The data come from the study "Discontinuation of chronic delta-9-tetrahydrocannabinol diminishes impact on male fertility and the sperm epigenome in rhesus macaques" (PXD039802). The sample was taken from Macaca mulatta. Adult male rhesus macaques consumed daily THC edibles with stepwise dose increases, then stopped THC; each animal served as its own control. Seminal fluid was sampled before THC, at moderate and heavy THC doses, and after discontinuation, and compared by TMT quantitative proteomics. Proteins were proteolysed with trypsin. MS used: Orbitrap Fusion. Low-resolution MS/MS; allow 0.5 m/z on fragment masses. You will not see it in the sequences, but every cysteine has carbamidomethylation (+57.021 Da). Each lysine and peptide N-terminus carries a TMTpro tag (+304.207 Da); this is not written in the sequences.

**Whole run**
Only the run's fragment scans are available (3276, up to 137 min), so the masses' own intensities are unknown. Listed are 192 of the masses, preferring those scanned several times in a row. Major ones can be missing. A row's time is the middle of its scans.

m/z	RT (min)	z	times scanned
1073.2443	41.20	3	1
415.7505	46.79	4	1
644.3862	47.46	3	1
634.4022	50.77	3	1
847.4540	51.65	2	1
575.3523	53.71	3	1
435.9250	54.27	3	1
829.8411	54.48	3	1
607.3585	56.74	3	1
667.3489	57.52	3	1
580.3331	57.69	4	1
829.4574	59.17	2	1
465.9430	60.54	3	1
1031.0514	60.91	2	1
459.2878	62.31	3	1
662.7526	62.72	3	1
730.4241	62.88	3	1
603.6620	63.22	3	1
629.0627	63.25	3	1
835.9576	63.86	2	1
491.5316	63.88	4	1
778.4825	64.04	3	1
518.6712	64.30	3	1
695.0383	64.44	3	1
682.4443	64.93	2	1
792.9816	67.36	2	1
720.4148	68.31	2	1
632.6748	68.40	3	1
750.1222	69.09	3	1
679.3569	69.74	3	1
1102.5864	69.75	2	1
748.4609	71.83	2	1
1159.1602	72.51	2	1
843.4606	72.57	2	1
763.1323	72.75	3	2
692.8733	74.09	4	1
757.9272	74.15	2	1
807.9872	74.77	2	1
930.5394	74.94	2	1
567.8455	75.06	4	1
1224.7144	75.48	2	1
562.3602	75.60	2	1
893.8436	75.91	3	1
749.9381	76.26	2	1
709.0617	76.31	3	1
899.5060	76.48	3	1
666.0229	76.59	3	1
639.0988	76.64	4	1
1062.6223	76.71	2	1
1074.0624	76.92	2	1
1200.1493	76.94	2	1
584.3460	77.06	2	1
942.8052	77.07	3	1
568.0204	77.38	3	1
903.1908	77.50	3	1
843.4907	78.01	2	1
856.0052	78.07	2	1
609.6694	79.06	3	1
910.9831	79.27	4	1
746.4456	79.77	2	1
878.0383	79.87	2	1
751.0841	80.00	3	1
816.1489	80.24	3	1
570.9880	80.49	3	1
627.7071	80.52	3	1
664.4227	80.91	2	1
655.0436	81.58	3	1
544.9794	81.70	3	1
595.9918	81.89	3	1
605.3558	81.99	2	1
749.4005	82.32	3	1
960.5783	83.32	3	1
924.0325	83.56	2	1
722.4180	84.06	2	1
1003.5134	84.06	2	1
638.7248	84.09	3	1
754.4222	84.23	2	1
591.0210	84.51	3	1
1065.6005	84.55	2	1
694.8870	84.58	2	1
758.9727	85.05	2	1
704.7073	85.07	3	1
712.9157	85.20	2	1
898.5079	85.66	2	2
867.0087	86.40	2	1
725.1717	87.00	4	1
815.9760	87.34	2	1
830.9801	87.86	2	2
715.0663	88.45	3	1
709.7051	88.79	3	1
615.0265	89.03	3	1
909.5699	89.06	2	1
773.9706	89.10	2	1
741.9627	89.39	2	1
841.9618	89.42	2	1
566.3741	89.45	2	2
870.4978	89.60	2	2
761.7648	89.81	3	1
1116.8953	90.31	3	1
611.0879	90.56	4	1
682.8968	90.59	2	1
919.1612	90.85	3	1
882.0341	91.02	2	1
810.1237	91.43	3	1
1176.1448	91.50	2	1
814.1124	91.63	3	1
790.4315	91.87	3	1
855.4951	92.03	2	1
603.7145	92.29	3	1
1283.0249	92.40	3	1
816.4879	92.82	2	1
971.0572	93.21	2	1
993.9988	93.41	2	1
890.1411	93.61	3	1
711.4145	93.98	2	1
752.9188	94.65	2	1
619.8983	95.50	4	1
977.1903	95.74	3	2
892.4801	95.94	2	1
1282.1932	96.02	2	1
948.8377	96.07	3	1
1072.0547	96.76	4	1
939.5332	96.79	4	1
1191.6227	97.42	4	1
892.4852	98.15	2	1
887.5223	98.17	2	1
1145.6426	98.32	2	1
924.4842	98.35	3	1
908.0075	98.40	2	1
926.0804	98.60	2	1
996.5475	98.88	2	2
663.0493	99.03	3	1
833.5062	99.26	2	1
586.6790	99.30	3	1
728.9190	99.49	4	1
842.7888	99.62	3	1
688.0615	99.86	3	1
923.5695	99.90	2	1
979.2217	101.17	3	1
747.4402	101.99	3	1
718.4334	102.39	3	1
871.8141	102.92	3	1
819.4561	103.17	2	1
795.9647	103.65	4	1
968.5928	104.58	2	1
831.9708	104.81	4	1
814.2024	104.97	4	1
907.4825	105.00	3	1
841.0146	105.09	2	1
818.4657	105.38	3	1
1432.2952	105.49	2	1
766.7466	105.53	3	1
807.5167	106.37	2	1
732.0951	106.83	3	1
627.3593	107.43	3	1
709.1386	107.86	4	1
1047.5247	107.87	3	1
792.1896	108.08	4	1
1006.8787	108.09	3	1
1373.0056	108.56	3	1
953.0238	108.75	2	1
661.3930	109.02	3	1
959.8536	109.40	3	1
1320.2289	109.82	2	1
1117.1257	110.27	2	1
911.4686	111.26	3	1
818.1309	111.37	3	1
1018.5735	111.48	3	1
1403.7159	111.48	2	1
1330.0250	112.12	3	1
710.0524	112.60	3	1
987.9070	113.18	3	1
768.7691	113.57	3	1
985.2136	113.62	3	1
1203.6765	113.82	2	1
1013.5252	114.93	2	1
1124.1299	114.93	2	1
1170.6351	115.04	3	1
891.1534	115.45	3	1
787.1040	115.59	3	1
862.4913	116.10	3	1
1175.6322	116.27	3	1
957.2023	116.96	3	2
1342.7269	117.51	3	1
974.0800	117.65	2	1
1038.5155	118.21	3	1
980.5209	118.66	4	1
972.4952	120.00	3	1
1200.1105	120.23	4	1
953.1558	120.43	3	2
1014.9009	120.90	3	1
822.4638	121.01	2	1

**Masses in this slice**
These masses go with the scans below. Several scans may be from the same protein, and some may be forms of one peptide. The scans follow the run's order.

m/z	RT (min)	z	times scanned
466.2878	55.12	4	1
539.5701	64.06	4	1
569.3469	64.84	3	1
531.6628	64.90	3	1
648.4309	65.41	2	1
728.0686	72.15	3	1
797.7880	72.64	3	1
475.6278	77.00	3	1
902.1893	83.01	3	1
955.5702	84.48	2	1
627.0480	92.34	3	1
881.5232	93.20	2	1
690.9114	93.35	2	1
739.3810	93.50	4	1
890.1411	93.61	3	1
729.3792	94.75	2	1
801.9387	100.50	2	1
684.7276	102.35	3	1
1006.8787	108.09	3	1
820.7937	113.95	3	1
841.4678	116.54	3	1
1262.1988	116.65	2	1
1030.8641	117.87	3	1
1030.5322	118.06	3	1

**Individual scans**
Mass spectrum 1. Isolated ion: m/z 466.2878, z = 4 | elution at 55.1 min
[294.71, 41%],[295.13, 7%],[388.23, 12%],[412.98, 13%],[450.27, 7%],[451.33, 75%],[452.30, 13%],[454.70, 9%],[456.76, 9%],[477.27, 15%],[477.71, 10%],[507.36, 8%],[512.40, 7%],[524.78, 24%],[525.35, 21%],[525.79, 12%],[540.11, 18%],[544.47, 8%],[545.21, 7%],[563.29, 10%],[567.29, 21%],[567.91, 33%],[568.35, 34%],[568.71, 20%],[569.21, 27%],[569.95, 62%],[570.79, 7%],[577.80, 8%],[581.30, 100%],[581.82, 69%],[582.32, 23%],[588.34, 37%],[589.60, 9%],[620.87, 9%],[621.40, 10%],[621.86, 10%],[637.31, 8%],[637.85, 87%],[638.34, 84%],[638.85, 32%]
Sequence: RGLCGTVLIHK (high)
From: Triokinase/FMN cyclase (TKFC, A0A1D5QHT8)
Ion assignments:
- 294.71: y2++
- 451.33: y1+
- 452.30: y1+ 13C
- 524.78: b7++
- 581.30: b8++
- 588.34: y2+
- 637.85: b9++

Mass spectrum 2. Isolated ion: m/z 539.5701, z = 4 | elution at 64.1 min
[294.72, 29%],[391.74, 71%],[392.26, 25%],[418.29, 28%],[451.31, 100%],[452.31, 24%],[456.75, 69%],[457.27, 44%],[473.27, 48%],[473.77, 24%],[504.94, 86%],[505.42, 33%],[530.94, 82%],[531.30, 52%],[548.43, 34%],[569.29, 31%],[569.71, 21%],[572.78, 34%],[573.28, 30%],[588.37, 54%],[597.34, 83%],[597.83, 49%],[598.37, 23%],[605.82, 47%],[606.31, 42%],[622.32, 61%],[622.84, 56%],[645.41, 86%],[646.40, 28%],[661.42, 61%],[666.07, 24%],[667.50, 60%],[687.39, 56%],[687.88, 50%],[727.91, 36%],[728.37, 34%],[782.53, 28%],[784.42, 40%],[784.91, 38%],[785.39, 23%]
Sequence: LLNHYQAVPNLHK (very high)
From: Exostosin-like 2 (EXTL2, A0A5F8AMM9)
Ion assignments:
- 294.72: y2++
- 391.74: b4++
- 418.29: b1+
- 451.31: y1+
- 452.31: y1+ 13C
- 473.27: b5++
- 531.30: b2+
- 572.78: b7++
- 588.37: y2+
- 605.82: y8++
- 622.32: b8++
- 645.41: b3+
- 646.40: b3+ 13C
- 687.39: y9++
- 727.91: b10++
- 782.53: b4+
- 784.42: b11++

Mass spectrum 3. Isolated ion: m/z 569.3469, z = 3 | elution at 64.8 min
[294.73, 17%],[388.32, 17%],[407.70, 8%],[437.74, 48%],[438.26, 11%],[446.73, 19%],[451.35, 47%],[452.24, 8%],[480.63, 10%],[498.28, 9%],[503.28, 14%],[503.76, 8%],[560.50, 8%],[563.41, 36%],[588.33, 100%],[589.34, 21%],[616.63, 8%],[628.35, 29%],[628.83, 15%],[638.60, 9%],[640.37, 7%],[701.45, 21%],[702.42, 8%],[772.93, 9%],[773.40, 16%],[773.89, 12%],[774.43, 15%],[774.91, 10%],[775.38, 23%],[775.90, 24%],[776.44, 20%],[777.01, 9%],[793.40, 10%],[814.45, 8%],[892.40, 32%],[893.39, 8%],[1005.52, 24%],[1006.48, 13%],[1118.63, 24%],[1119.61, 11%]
Relative to scan 1, the neutral mass is about 156.10 Da lighter. Shared peaks include scan 1's y1+, y2+ and y2++. Moved by the same mass, divided by the ion's charge: that scan's b7++ to 446.73 (b6++ here), b8++ to 503.28 (b7++ here).
Sequence: GLCGTVLIHK (very high)
From: Triokinase/FMN cyclase (TKFC, A0A1D5QHT8)
Ion assignments:
- 294.73: y2++
- 388.32: b5-H2O++
- 437.74: b6-H2O++
- 446.73: b6++
- 451.35: y1+
- 452.24: y1+ 13C
- 503.28: b7++
- 563.41: precursor-H2O+++
- 588.33: y2+
- 589.34: y2+ 13C
- 616.63: y8++
- 628.35: b9++
- 701.45: y3+
- 702.42: y3+ 13C
- 775.38: b5-H2O+
- 793.40: b5+
- 814.45: y4+
- 892.40: b6+
- 893.39: b6+ 13C
- 1005.52: b7+
- 1006.48: b7+ 13C
- 1118.63: b8+
- 1119.61: b8+ 13C

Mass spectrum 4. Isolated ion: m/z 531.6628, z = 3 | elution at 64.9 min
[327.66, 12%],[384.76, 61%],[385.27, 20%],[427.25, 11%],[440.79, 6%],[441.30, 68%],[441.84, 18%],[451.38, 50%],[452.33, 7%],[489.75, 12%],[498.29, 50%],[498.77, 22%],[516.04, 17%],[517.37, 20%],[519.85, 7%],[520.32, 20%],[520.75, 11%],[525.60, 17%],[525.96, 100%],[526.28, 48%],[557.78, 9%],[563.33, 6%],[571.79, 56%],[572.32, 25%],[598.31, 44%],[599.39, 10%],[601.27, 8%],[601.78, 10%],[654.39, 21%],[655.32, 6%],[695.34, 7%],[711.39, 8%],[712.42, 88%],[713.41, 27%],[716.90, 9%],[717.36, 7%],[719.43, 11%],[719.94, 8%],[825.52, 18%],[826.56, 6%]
Sequence: LVHNLNFK (very high)
From: N-sulfoglucosamine sulfohydrolase (SGSH, F7HHZ9)
Ion assignments:
- 327.66: b3++
- 384.76: b4++
- 441.30: b5++
- 451.38: y1+
- 452.33: y1+ 13C
- 498.29: b6++
- 517.37: b2+
- 525.96: precursor-H2O+++
- 571.79: b7++
- 598.31: y2+
- 599.39: y2+ 13C
- 654.39: b3+
- 655.32: b3+ 13C
- 695.34: y3-NH3+
- 712.42: y3+
- 713.41: y3+ 13C
- 825.52: y4+
- 826.56: y4+ 13C

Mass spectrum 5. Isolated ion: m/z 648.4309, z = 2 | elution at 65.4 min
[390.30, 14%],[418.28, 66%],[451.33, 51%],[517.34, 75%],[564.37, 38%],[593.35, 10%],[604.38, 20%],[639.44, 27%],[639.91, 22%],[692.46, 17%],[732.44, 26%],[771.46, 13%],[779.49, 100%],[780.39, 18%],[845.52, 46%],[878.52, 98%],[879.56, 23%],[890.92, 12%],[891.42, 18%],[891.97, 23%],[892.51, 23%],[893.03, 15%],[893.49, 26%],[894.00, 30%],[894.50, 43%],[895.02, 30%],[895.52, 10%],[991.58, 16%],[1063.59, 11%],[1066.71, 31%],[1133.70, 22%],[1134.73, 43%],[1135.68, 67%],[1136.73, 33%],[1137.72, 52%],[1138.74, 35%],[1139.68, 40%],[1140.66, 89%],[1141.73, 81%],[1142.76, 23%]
Sequence: VLSGALK (very high)
From: Ethylmalonyl-CoA decarboxylase (ECHDC1, H9YYZ7)
Ion assignments:
- 390.30: y5++
- 451.33: y1+
- 517.34: b2+
- 564.37: y2+
- 604.38: b3+
- 639.44: precursor-H2O++
- 692.46: y4+
- 732.44: b5+
- 779.49: y5+
- 780.39: y5+ 13C
- 845.52: b6+
- 892.51: y6+

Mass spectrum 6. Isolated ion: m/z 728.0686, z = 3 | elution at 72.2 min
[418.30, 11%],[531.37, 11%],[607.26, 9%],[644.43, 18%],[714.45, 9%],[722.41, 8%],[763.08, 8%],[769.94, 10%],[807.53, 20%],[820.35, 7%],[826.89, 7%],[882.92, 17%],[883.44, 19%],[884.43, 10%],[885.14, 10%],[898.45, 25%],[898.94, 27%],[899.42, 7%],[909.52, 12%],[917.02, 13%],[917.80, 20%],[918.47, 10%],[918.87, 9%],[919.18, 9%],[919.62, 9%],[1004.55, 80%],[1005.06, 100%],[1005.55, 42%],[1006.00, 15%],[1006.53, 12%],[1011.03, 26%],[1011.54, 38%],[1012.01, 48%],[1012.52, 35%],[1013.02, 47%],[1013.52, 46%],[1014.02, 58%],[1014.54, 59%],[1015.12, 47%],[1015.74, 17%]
Sequence: LLIYYSNQRPSGVPDR (high)
From: Ig-like domain-containing protein (A0A1D5R940)
Ion assignments:
- 418.30: b1+
- 531.37: b2+
- 607.26: y11++
- 644.43: b3+
- 722.41: precursor-H2O+++
- 769.94: y13++
- 807.53: b4+
- 820.35: b11++
- 826.89: y14++
- 882.92: y15++
- 883.44: y8+
- 884.43: y8+ 13C
- 898.94: b13++
- 1004.55: b15++
- 1011.54: y9+

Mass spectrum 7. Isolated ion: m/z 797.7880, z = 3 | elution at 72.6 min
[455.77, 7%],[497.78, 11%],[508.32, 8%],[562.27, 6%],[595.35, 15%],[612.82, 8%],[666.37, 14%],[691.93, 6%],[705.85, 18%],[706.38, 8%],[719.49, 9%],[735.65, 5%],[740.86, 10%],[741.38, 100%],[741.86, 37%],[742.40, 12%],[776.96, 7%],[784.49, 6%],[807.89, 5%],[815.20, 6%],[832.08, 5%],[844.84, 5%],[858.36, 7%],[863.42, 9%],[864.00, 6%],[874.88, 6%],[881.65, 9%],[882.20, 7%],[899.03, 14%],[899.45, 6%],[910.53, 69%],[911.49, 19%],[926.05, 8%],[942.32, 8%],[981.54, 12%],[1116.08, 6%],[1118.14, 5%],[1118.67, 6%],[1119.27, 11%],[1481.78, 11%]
Sequence: KAADETWAPFASGK (very high)
From: Transthyretin (TTR, A0A5F8AU90)
Ion assignments:
- 455.77: y6++
- 497.78: b4++
- 508.32: y2+
- 562.27: b5++
- 595.35: y3+
- 612.82: b6++
- 666.37: y4+
- 705.85: b7++
- 741.38: b8++
- 863.42: b10++
- 899.03: b11++
- 910.53: y6+
- 911.49: y6+ 13C
- 981.54: y7+
- 1481.78: b8+

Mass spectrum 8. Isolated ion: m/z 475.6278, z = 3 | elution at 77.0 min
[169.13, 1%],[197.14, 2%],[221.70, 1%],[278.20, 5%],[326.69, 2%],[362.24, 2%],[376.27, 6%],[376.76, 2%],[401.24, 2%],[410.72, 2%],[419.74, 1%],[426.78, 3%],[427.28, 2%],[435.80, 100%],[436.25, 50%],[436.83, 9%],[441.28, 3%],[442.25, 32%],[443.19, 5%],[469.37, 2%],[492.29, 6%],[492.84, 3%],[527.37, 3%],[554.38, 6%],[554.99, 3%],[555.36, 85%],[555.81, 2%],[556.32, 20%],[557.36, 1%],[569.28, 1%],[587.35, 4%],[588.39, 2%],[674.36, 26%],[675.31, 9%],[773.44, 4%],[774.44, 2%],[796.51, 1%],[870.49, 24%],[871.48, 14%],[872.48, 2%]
Sequence: HIPVSWLIR (very high)
From: N-acylethanolamine-hydrolyzing acid amidase (NAAA, I0FLL8)
Ion assignments:
- 278.20: b2++
- 376.27: b4++
- 426.78: y7-H2O++
- 435.80: y7++
- 442.25: b1+
- 443.19: b1+ 13C
- 492.29: y8++
- 527.37: a2+
- 555.36: b2+
- 587.35: y4+
- 588.39: y4+ 13C
- 674.36: y5+
- 675.31: y5+ 13C
- 773.44: y6+
- 774.44: y6+ 13C
- 870.49: y7+
- 871.48: y7+ 13C

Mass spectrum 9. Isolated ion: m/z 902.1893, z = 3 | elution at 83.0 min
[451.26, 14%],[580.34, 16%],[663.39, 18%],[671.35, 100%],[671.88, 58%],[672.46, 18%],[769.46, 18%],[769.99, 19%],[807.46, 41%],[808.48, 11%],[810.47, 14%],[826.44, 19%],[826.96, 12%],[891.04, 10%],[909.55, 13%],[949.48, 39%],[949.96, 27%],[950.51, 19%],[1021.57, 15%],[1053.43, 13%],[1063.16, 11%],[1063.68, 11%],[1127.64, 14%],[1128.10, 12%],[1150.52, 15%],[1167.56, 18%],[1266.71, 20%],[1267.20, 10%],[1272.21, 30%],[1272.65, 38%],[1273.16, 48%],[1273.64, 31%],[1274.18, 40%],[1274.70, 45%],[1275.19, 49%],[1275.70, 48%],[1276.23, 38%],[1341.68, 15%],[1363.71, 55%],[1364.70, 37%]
Sequence: TSGIFVKPVNMDNLEK (very high)
From: Exostosin-like 2 (EXTL2, A0A5F8AMM9)
Ion assignments:
- 451.26: y1+
- 580.34: y2+
- 663.39: b4+
- 671.35: b7++
- 769.46: b9++
- 807.46: y4+
- 808.48: y4+ 13C
- 810.47: b5+
- 826.44: b10++
- 909.55: b6+
- 949.48: b12++
- 1021.57: y12++
- 1053.43: y6+
- 1063.16: b14++
- 1127.64: b15++
- 1150.52: y7-NH3+ or y15++
- 1167.56: y7+
- 1266.71: y8+
- 1341.68: b7+
- 1363.71: y9+
- 1364.70: y9+ 13C

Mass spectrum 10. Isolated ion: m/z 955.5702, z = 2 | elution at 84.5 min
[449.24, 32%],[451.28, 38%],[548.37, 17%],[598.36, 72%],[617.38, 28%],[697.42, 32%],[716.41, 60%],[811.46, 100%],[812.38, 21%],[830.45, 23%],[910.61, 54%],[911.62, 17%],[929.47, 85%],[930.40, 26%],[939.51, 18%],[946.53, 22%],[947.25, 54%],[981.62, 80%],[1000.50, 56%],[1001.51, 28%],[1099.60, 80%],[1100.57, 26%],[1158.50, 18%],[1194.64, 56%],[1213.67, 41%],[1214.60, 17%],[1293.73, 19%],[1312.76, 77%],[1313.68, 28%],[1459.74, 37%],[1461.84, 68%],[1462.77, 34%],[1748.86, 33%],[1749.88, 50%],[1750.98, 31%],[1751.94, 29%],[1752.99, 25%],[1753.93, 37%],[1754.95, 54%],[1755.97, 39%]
Sequence: GSPAVNVAVNVFK (very high)
From: Transthyretin (TTR, A0A5F8AU90)
Ion assignments:
- 449.24: b2+
- 451.28: y1+
- 598.36: y2+
- 617.38: b4+
- 697.42: y3+
- 716.41: b5+
- 811.46: y4+
- 830.45: b6+
- 910.61: y5+
- 911.62: y5+ 13C
- 929.47: b7+
- 930.40: b7+ 13C
- 946.53: precursor-H2O++
- 981.62: y6+
- 1000.50: b8+
- 1001.51: b8+ 13C
- 1099.60: b9+
- 1100.57: b9+ 13C
- 1194.64: y8+
- 1213.67: b10+
- 1214.60: b10+ 13C
- 1293.73: y9+
- 1312.76: b11+
- 1313.68: b11+ 13C
- 1459.74: b12+
- 1461.84: y11+
- 1462.77: y11+ 13C

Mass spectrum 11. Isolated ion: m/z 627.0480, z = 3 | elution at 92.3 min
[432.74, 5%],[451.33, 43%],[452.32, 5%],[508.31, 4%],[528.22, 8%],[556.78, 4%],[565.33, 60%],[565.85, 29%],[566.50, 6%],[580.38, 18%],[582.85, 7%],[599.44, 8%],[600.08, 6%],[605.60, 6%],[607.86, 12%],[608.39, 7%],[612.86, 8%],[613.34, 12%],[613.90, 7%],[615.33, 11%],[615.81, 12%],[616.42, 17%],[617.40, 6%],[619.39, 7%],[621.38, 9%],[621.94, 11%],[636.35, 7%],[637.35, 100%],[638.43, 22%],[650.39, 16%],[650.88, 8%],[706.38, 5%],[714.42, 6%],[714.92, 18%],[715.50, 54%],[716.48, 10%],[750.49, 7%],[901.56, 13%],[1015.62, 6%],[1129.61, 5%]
Sequence: VIVVWNNIGEK (very high)
From: Exostosin-like 2 (EXTL2, A0A5F8AMM9)
Ion assignments:
- 432.74: y5++
- 451.33: y1+
- 452.32: y1+ 13C
- 508.31: b6++
- 565.33: b7++
- 580.38: y2+
- 582.85: y7++
- 599.44: b3-NH3+
- 612.86: b8-H2O++
- 616.42: b3+
- 617.40: b3+ 13C
- 619.39: y3-H2O+
- 621.38: precursor-H2O+++
- 621.94: b8++
- 637.35: y3+
- 638.43: y3+ 13C
- 650.39: b9++
- 714.92: b10++
- 715.50: b4+
- 716.48: b4+ 13C
- 750.49: y4+
- 901.56: b5+
- 1015.62: b6+
- 1129.61: b7+

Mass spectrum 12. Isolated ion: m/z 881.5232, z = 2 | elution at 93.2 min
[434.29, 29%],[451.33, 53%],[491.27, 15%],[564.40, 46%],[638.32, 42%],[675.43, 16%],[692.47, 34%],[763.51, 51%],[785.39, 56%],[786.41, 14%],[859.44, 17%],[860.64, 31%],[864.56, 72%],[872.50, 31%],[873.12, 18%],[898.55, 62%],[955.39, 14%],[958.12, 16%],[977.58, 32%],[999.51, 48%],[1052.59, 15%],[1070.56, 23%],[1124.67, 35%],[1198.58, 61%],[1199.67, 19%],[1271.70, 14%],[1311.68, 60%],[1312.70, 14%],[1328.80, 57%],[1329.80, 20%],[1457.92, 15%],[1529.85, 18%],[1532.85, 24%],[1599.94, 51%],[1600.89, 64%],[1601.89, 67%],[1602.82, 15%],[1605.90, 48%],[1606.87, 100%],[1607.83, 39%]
Sequence: EGFFLTAQLK (very high)
From: Thrombospondin-2 (EGK_15524, G7MR81)
Ion assignments:
- 434.29: b1+ or y1-NH3+
- 451.33: y1+
- 491.27: b2+
- 564.40: y2+
- 638.32: b3+
- 675.43: y3-NH3+
- 692.47: y3+
- 763.51: y4+
- 785.39: b4+
- 786.41: b4+ 13C
- 864.56: y5+
- 872.50: precursor-H2O++
- 898.55: b5+
- 977.58: y6+
- 999.51: b6+
- 1052.59: b7-H2O+
- 1070.56: b7+
- 1124.67: y7+
- 1198.58: b8+
- 1199.67: b8+ 13C
- 1271.70: y8+
- 1311.68: b9+
- 1312.70: b9+ 13C
- 1328.80: y9+
- 1329.80: y9+ 13C

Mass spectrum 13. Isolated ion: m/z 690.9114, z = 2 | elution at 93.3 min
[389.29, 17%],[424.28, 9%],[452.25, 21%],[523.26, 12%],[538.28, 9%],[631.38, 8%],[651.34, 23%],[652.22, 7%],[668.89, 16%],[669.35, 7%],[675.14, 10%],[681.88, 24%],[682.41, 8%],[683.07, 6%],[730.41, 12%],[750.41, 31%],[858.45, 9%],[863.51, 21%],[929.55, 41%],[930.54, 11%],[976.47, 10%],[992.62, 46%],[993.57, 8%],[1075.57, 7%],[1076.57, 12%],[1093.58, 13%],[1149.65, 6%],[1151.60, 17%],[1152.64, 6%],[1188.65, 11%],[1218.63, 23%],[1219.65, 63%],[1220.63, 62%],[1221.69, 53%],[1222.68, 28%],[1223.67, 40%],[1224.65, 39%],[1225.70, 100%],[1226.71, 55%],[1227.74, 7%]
Sequence: FAQVLETLR (very high)
From: N-sulfoglucosamine sulfohydrolase (SGSH, F7HHZ9)
Ion assignments:
- 389.29: y3+
- 424.28: a1+
- 452.25: b1+
- 523.26: b2+
- 631.38: y5+
- 651.34: b3+
- 652.22: b3+ 13C
- 681.88: precursor-H2O++
- 730.41: y6+
- 750.41: b4+
- 858.45: y7+
- 863.51: b5+
- 929.55: y8+
- 930.54: y8+ 13C
- 992.62: b6+
- 993.57: b6+ 13C
- 1075.57: b7-H2O+
- 1076.57: b7-NH3+
- 1093.58: b7+
- 1188.65: b8-H2O+

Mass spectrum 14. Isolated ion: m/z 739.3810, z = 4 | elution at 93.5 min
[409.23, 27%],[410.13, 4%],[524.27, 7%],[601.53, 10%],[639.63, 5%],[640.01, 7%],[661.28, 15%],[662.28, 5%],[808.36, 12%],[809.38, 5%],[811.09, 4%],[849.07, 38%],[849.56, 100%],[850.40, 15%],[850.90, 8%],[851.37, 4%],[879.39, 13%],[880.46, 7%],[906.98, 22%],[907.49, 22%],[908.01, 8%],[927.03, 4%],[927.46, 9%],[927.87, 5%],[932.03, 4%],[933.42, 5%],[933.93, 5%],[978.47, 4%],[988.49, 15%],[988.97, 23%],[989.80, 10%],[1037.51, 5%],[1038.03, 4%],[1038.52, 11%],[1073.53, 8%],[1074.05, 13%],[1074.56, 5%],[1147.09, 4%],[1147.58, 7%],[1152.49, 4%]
Sequence: FLQTQDDRPFFLYVAFHDPHR at M+1 (very high)
From: N-sulfoglucosamine sulfohydrolase (SGSH, F7HHZ9)
Ion assignments:
- 409.23: y3+
- 410.13: y3+ 13C
- 524.27: y4+
- 601.53: y14+++
- 661.28: y5+
- 662.28: y5+ 13C
- 808.36: y6+
- 809.38: y6+ 13C
- 849.56: b18+++
- 850.90: b11++
- 879.39: y7+
- 880.46: y7+ 13C
- 906.98: b12++
- 927.46: b20+++
- 978.47: y8+
- 988.97: b13++
- 1037.51: b6+
- 1038.52: b14++
- 1074.05: b15++
- 1147.09: b16++
- 1152.49: b7+

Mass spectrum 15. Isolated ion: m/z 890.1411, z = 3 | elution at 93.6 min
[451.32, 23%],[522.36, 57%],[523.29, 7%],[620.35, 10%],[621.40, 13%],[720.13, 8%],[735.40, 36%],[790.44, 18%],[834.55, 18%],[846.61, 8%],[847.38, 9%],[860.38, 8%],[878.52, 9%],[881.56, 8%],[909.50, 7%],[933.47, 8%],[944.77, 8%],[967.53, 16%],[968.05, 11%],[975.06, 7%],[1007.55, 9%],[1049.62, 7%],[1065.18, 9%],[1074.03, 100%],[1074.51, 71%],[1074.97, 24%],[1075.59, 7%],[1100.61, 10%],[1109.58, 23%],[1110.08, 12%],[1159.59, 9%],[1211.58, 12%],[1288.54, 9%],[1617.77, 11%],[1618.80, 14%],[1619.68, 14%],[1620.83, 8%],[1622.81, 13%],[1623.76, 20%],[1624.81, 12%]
Sequence: VCLIGCGFSTGYGSAVNVAK (very high)
From: Alcohol dehydrogenase 1B (class I), beta polypeptide (LOC711061, F6Y3V7)
Ion assignments:
- 451.32: y1+
- 522.36: y2+
- 523.29: y2+ 13C
- 621.40: y3+
- 735.40: y4+
- 790.44: b4+
- 834.55: y5+
- 847.38: b5+
- 967.53: b16++
- 1007.55: b6+
- 1049.62: y8+
- 1065.18: b18-H2O++
- 1074.03: b18++
- 1100.61: b19-H2O++
- 1109.58: b19++
- 1211.58: b8+

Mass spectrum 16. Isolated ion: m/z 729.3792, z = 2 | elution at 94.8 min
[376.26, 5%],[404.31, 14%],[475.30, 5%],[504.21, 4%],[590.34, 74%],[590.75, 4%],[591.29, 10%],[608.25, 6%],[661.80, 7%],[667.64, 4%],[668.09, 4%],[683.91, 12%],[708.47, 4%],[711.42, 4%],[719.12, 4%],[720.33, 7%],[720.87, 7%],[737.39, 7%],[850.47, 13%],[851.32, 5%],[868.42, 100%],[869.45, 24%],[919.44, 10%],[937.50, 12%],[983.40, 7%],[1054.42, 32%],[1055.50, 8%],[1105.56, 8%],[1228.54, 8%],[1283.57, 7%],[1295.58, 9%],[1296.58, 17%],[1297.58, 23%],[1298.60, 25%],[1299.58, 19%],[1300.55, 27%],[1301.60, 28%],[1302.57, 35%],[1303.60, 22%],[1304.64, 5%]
Sequence: VADFLSWCR (very high)
From: ADP-ribosyl cyclase/cyclic ADP-ribose hydrolase (BST1, F6QEZ3)
Ion assignments:
- 376.26: a1+
- 404.31: b1+
- 475.30: b2+
- 504.21: y3-NH3+
- 590.34: b3+
- 608.25: y4+
- 737.39: b4+
- 850.47: b5+
- 868.42: y6+
- 869.45: y6+ 13C
- 919.44: b6-H2O+
- 937.50: b6+
- 983.40: y7+
- 1054.42: y8+
- 1055.50: y8+ 13C
- 1105.56: b7-H2O+
- 1283.57: b8+

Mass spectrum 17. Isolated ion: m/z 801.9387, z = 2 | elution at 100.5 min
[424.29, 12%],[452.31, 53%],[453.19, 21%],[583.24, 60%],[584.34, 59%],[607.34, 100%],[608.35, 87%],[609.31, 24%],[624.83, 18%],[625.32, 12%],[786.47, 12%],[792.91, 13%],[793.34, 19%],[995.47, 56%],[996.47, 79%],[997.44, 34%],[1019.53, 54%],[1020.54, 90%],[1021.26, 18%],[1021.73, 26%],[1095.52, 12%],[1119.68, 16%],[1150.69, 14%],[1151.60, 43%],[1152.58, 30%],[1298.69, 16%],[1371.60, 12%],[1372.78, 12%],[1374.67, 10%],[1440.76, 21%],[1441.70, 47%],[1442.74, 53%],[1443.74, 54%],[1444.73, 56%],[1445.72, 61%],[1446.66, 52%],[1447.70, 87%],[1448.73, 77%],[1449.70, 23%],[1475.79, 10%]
Sequence: FMPLSDVLYGR at M+1 (moderate)
From: ADP-ribosyl cyclase/cyclic ADP-ribose hydrolase (BST1, F6QEZ3), if the peptide is right
Ion assignments:
- 424.29: a1+
- 452.31: b1+
- 453.19: b1+ 13C
- 583.24: b2+
- 607.34: y5+
- 793.34: b4+
- 995.47: b6+
- 1019.53: y9+
- 1150.69: y10+

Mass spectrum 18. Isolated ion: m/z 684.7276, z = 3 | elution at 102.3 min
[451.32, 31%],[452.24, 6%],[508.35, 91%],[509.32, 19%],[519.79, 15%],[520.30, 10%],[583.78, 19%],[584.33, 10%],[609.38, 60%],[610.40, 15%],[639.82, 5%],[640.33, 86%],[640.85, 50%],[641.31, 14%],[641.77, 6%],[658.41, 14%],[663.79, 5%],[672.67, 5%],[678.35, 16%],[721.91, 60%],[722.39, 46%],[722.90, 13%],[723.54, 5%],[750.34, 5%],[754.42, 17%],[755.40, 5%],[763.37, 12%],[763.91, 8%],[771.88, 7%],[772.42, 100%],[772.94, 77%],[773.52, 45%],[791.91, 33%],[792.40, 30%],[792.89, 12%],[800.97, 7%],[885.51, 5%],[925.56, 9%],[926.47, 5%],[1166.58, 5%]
Sequence: not identified

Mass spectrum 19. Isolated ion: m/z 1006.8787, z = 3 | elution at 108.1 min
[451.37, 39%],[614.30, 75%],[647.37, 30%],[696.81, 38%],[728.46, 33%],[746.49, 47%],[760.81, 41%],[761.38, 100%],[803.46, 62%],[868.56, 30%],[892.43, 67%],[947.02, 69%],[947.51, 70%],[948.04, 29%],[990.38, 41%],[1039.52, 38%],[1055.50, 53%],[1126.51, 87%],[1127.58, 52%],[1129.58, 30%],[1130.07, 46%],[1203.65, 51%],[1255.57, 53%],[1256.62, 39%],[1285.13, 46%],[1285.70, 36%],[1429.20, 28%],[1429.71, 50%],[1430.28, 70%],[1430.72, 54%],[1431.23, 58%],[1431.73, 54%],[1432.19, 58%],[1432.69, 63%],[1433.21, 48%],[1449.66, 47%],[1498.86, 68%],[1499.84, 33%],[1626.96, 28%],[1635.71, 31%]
Sequence: AVATVGPISVAIDAGHESFMFYK (very high)
From: Cathepsin L1 preproprotein (CTSL1, H9EX37)
Ion assignments:
- 451.37: y1+
- 614.30: y2+
- 647.37: b4+
- 696.81: y8++
- 746.49: b5+
- 760.81: y10++
- 761.38: y3+
- 803.46: b6+
- 892.43: y4+
- 947.51: b17++
- 990.38: b18++
- 1039.52: y5+
- 1126.51: y6+
- 1127.58: y6+ 13C
- 1130.07: b20++
- 1255.57: y7+
- 1256.62: y7+ 13C
- 1285.13: b22++
- 1449.66: y9+
- 1498.86: b13+
- 1499.84: b13+ 13C
- 1626.96: b15+
- 1635.71: y11+

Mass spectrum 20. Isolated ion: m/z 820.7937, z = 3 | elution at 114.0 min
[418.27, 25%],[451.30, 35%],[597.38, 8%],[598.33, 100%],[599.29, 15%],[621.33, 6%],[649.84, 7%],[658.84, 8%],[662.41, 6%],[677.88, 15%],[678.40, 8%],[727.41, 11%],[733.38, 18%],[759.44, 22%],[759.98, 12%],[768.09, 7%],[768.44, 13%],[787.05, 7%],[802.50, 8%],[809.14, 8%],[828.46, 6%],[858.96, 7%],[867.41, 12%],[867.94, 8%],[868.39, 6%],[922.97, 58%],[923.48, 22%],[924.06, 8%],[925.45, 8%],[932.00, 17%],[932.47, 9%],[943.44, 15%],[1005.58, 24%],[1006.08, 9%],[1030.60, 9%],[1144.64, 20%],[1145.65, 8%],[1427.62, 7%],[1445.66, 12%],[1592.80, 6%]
Sequence: LPFASPINPLYDTEFK (very high)
From: Complement component 4 binding protein alpha (C4BPA, A0A1D5Q9A4)
Ion assignments:
- 418.27: b1+
- 451.30: y1+
- 598.33: y2+
- 599.29: y2+ 13C
- 621.33: b9++
- 649.84: y8-H2O++
- 658.84: y8++
- 662.41: b3+
- 677.88: b10++
- 727.41: y3+
- 733.38: b4+
- 759.44: b11++
- 802.50: b5-H2O+
- 828.46: y4+
- 867.41: b13++
- 922.97: b14-H2O++
- 925.45: y5-H2O+
- 932.00: b14++
- 943.44: y5+
- 1005.58: b15++
- 1030.60: b7+
- 1144.64: b8+
- 1145.65: b8+ 13C

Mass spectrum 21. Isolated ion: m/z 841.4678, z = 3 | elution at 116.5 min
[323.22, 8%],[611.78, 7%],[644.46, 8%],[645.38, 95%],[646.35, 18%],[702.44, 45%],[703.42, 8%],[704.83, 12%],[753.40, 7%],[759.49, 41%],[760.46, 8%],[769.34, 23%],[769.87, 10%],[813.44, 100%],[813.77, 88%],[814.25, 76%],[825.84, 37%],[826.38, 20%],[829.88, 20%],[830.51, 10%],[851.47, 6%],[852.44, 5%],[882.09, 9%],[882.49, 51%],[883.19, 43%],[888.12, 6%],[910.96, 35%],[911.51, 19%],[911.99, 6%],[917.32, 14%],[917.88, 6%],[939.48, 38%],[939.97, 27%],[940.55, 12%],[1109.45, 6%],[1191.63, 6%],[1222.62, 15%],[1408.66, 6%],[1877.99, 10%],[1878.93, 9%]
Sequence: VSNDNQFLWELIGGPPK (high)
From: Thrombospondin-2 (EGK_15524, G7MR81)
Ion assignments:
- 323.22: y3++
- 611.78: b8++
- 645.38: y3+
- 646.35: y3+ 13C
- 702.44: y4+
- 704.83: b9++
- 759.49: y5+
- 769.34: b10++
- 825.84: b11++
- 882.49: b12++
- 910.96: b13++
- 939.48: b14++
- 1109.45: b7+
- 1222.62: b8+
- 1408.66: b9+
- 1877.99: b14+
- 1878.93: b14+ 13C

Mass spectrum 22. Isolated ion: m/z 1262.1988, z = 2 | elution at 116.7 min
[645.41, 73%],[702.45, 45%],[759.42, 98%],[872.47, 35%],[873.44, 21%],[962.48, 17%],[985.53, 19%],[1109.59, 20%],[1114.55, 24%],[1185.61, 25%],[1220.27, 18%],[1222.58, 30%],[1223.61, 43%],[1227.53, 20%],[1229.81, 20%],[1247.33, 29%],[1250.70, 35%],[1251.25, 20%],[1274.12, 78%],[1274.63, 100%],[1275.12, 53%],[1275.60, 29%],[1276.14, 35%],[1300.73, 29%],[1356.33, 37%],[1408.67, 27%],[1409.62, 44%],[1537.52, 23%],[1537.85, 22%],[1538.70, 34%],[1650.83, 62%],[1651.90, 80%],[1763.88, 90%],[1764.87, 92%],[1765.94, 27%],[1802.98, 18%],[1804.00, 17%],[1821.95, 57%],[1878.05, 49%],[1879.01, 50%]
Sequence: VSNDNQFLWELIGGPPK at M+1 (very high)
From: Thrombospondin-2 (EGK_15524, G7MR81)
Ion assignments:
- 645.41: y3+
- 702.45: y4+
- 759.42: y5+
- 872.47: y6+
- 873.44: y6+ 13C
- 962.48: b6+
- 985.53: y7+
- 1109.59: b7+
- 1114.55: y8+
- 1222.58: b8+
- 1300.73: y9+
- 1408.67: b9+
- 1537.85: b10+
- 1650.83: b11+
- 1763.88: b12+
- 1764.87: b12+ 13C
- 1802.98: y13+
- 1804.00: y13+ 13C
- 1878.05: b14+
- 1879.01: b14+ 13C

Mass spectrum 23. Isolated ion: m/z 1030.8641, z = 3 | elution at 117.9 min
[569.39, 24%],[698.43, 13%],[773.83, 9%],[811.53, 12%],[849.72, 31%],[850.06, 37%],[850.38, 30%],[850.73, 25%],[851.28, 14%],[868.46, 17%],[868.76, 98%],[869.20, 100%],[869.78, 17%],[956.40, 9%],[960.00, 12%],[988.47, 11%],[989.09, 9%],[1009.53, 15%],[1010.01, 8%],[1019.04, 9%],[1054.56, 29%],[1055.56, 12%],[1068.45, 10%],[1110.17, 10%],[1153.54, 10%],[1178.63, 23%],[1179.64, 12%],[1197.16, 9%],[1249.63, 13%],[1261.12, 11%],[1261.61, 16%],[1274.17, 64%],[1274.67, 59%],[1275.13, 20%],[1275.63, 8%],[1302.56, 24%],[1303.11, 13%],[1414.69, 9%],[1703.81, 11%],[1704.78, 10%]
Sequence: GQVITFLDAHCECTVGWLEPLLAR at M+1 (high)
From: Polypeptide N-acetylgalactosaminyltransferase (GALNT1, A0A1D5QKP2)
Ion assignments:
- 569.39: y5+
- 698.43: y6+
- 773.83: b11++
- 811.53: y7+
- 956.40: y16++
- 960.00: b14-H2O++
- 1009.53: b15-H2O++
- 1054.56: y9+
- 1055.56: y9+ 13C
- 1153.54: y10+
- 1178.63: b8+
- 1179.64: b8+ 13C
- 1249.63: b9+
- 1261.61: b19++
- 1414.69: y12+
- 1703.81: y14+
- 1704.78: y14+ 13C

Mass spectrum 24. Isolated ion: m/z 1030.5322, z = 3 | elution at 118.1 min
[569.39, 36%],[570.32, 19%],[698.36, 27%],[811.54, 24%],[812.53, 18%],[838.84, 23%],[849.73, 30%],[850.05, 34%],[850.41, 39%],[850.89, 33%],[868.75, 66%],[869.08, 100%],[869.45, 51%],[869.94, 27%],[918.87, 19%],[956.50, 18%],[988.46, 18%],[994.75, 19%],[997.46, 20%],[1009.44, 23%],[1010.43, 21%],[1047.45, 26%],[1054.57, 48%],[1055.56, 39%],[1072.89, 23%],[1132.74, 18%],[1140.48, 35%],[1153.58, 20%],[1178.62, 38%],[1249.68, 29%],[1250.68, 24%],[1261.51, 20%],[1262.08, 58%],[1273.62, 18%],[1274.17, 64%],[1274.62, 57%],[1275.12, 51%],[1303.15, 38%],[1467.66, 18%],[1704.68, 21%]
Sequence: GQVITFLDAHCECTVGWLEPLLAR (high)
From: Polypeptide N-acetylgalactosaminyltransferase (GALNT1, A0A1D5QKP2)
Ion assignments:
- 569.39: y5+
- 698.36: y6+
- 811.54: y7+
- 838.84: b12++
- 918.87: b13++
- 956.50: y16++
- 997.46: y8+
- 1009.44: b15-H2O++
- 1047.45: b16++
- 1054.57: y9+
- 1055.56: y9+ 13C
- 1140.48: b17++
- 1153.58: y10+
- 1178.62: b8+
- 1249.68: b9+
- 1250.68: b9+ 13C
- 1261.51: b19++

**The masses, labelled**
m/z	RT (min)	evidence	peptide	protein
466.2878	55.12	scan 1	RGLCGTVLIHK	TKFC
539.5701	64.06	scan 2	LLNHYQAVPNLHK	EXTL2
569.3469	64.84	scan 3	GLCGTVLIHK	TKFC
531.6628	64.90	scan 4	LVHNLNFK	SGSH
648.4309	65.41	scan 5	VLSGALK	ECHDC1
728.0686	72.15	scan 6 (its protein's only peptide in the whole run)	LLIYYSNQRPSGVPDR	Ig-like domain-containing protein (A0A1D5R940) (rests on one peptide)
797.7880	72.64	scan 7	KAADETWAPFASGK	TTR
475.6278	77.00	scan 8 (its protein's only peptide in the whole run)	HIPVSWLIR	NAAA (rests on one peptide)
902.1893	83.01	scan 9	TSGIFVKPVNMDNLEK	EXTL2
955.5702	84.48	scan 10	GSPAVNVAVNVFK	TTR
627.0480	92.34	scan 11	VIVVWNNIGEK	EXTL2
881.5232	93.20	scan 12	EGFFLTAQLK	Thrombospondin-2 (G7MR81)
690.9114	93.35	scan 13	FAQVLETLR	SGSH
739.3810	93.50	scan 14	FLQTQDDRPFFLYVAFHDPHR at M+1	SGSH
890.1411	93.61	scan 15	VCLIGCGFSTGYGSAVNVAK	Alcohol dehydrogenase 1B (class I), beta polypeptide (F6Y3V7)
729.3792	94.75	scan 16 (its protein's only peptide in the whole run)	VADFLSWCR	BST1 (rests on one peptide)
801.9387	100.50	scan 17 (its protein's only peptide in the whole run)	FMPLSDVLYGR at M+1 (uncertain)	BST1, if the peptide is right (rests on one peptide)
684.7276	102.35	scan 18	not assigned	-
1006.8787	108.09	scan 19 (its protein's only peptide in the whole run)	AVATVGPISVAIDAGHESFMFYK	CTSL1 (rests on one peptide)
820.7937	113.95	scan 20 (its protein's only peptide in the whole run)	LPFASPINPLYDTEFK	C4BPA (rests on one peptide)
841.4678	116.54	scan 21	VSNDNQFLWELIGGPPK	Thrombospondin-2 (G7MR81)
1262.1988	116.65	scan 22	VSNDNQFLWELIGGPPK at M+1	Thrombospondin-2 (G7MR81)
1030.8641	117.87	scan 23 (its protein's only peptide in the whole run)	GQVITFLDAHCECTVGWLEPLLAR at M+1	GALNT1 (rests on one peptide)
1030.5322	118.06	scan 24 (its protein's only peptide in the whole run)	GQVITFLDAHCECTVGWLEPLLAR	GALNT1 (rests on one peptide)

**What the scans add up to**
- Scans 1 and 3: 2 peptides of Triokinase/FMN cyclase (TKFC, A0A1D5QHT8). These scans cover residues 152-162 of its 598 residues.
- Scans 2, 9 and 11: 3 peptides of Exostosin-like 2 (EXTL2, A0A5F8AMM9). These scans cover residues 101-124 and 278-293 of its 349 residues.
- Scans 4, 13 and 14: 3 peptides of N-sulfoglucosamine sulfohydrolase (SGSH, F7HHZ9). These scans cover residues 162-182, 386-393 and 457-465 of its 502 residues.
- Scans 7 and 10: 2 peptides of Transthyretin (TTR, A0A5F8AU90). These scans cover residues 44-70 of its 149 residues.
- Scans 12, 21 and 22: 2 peptides of Thrombospondin-2 (EGK_15524, G7MR81). These scans cover residues 82-91 and 333-349 of its 1226 residues.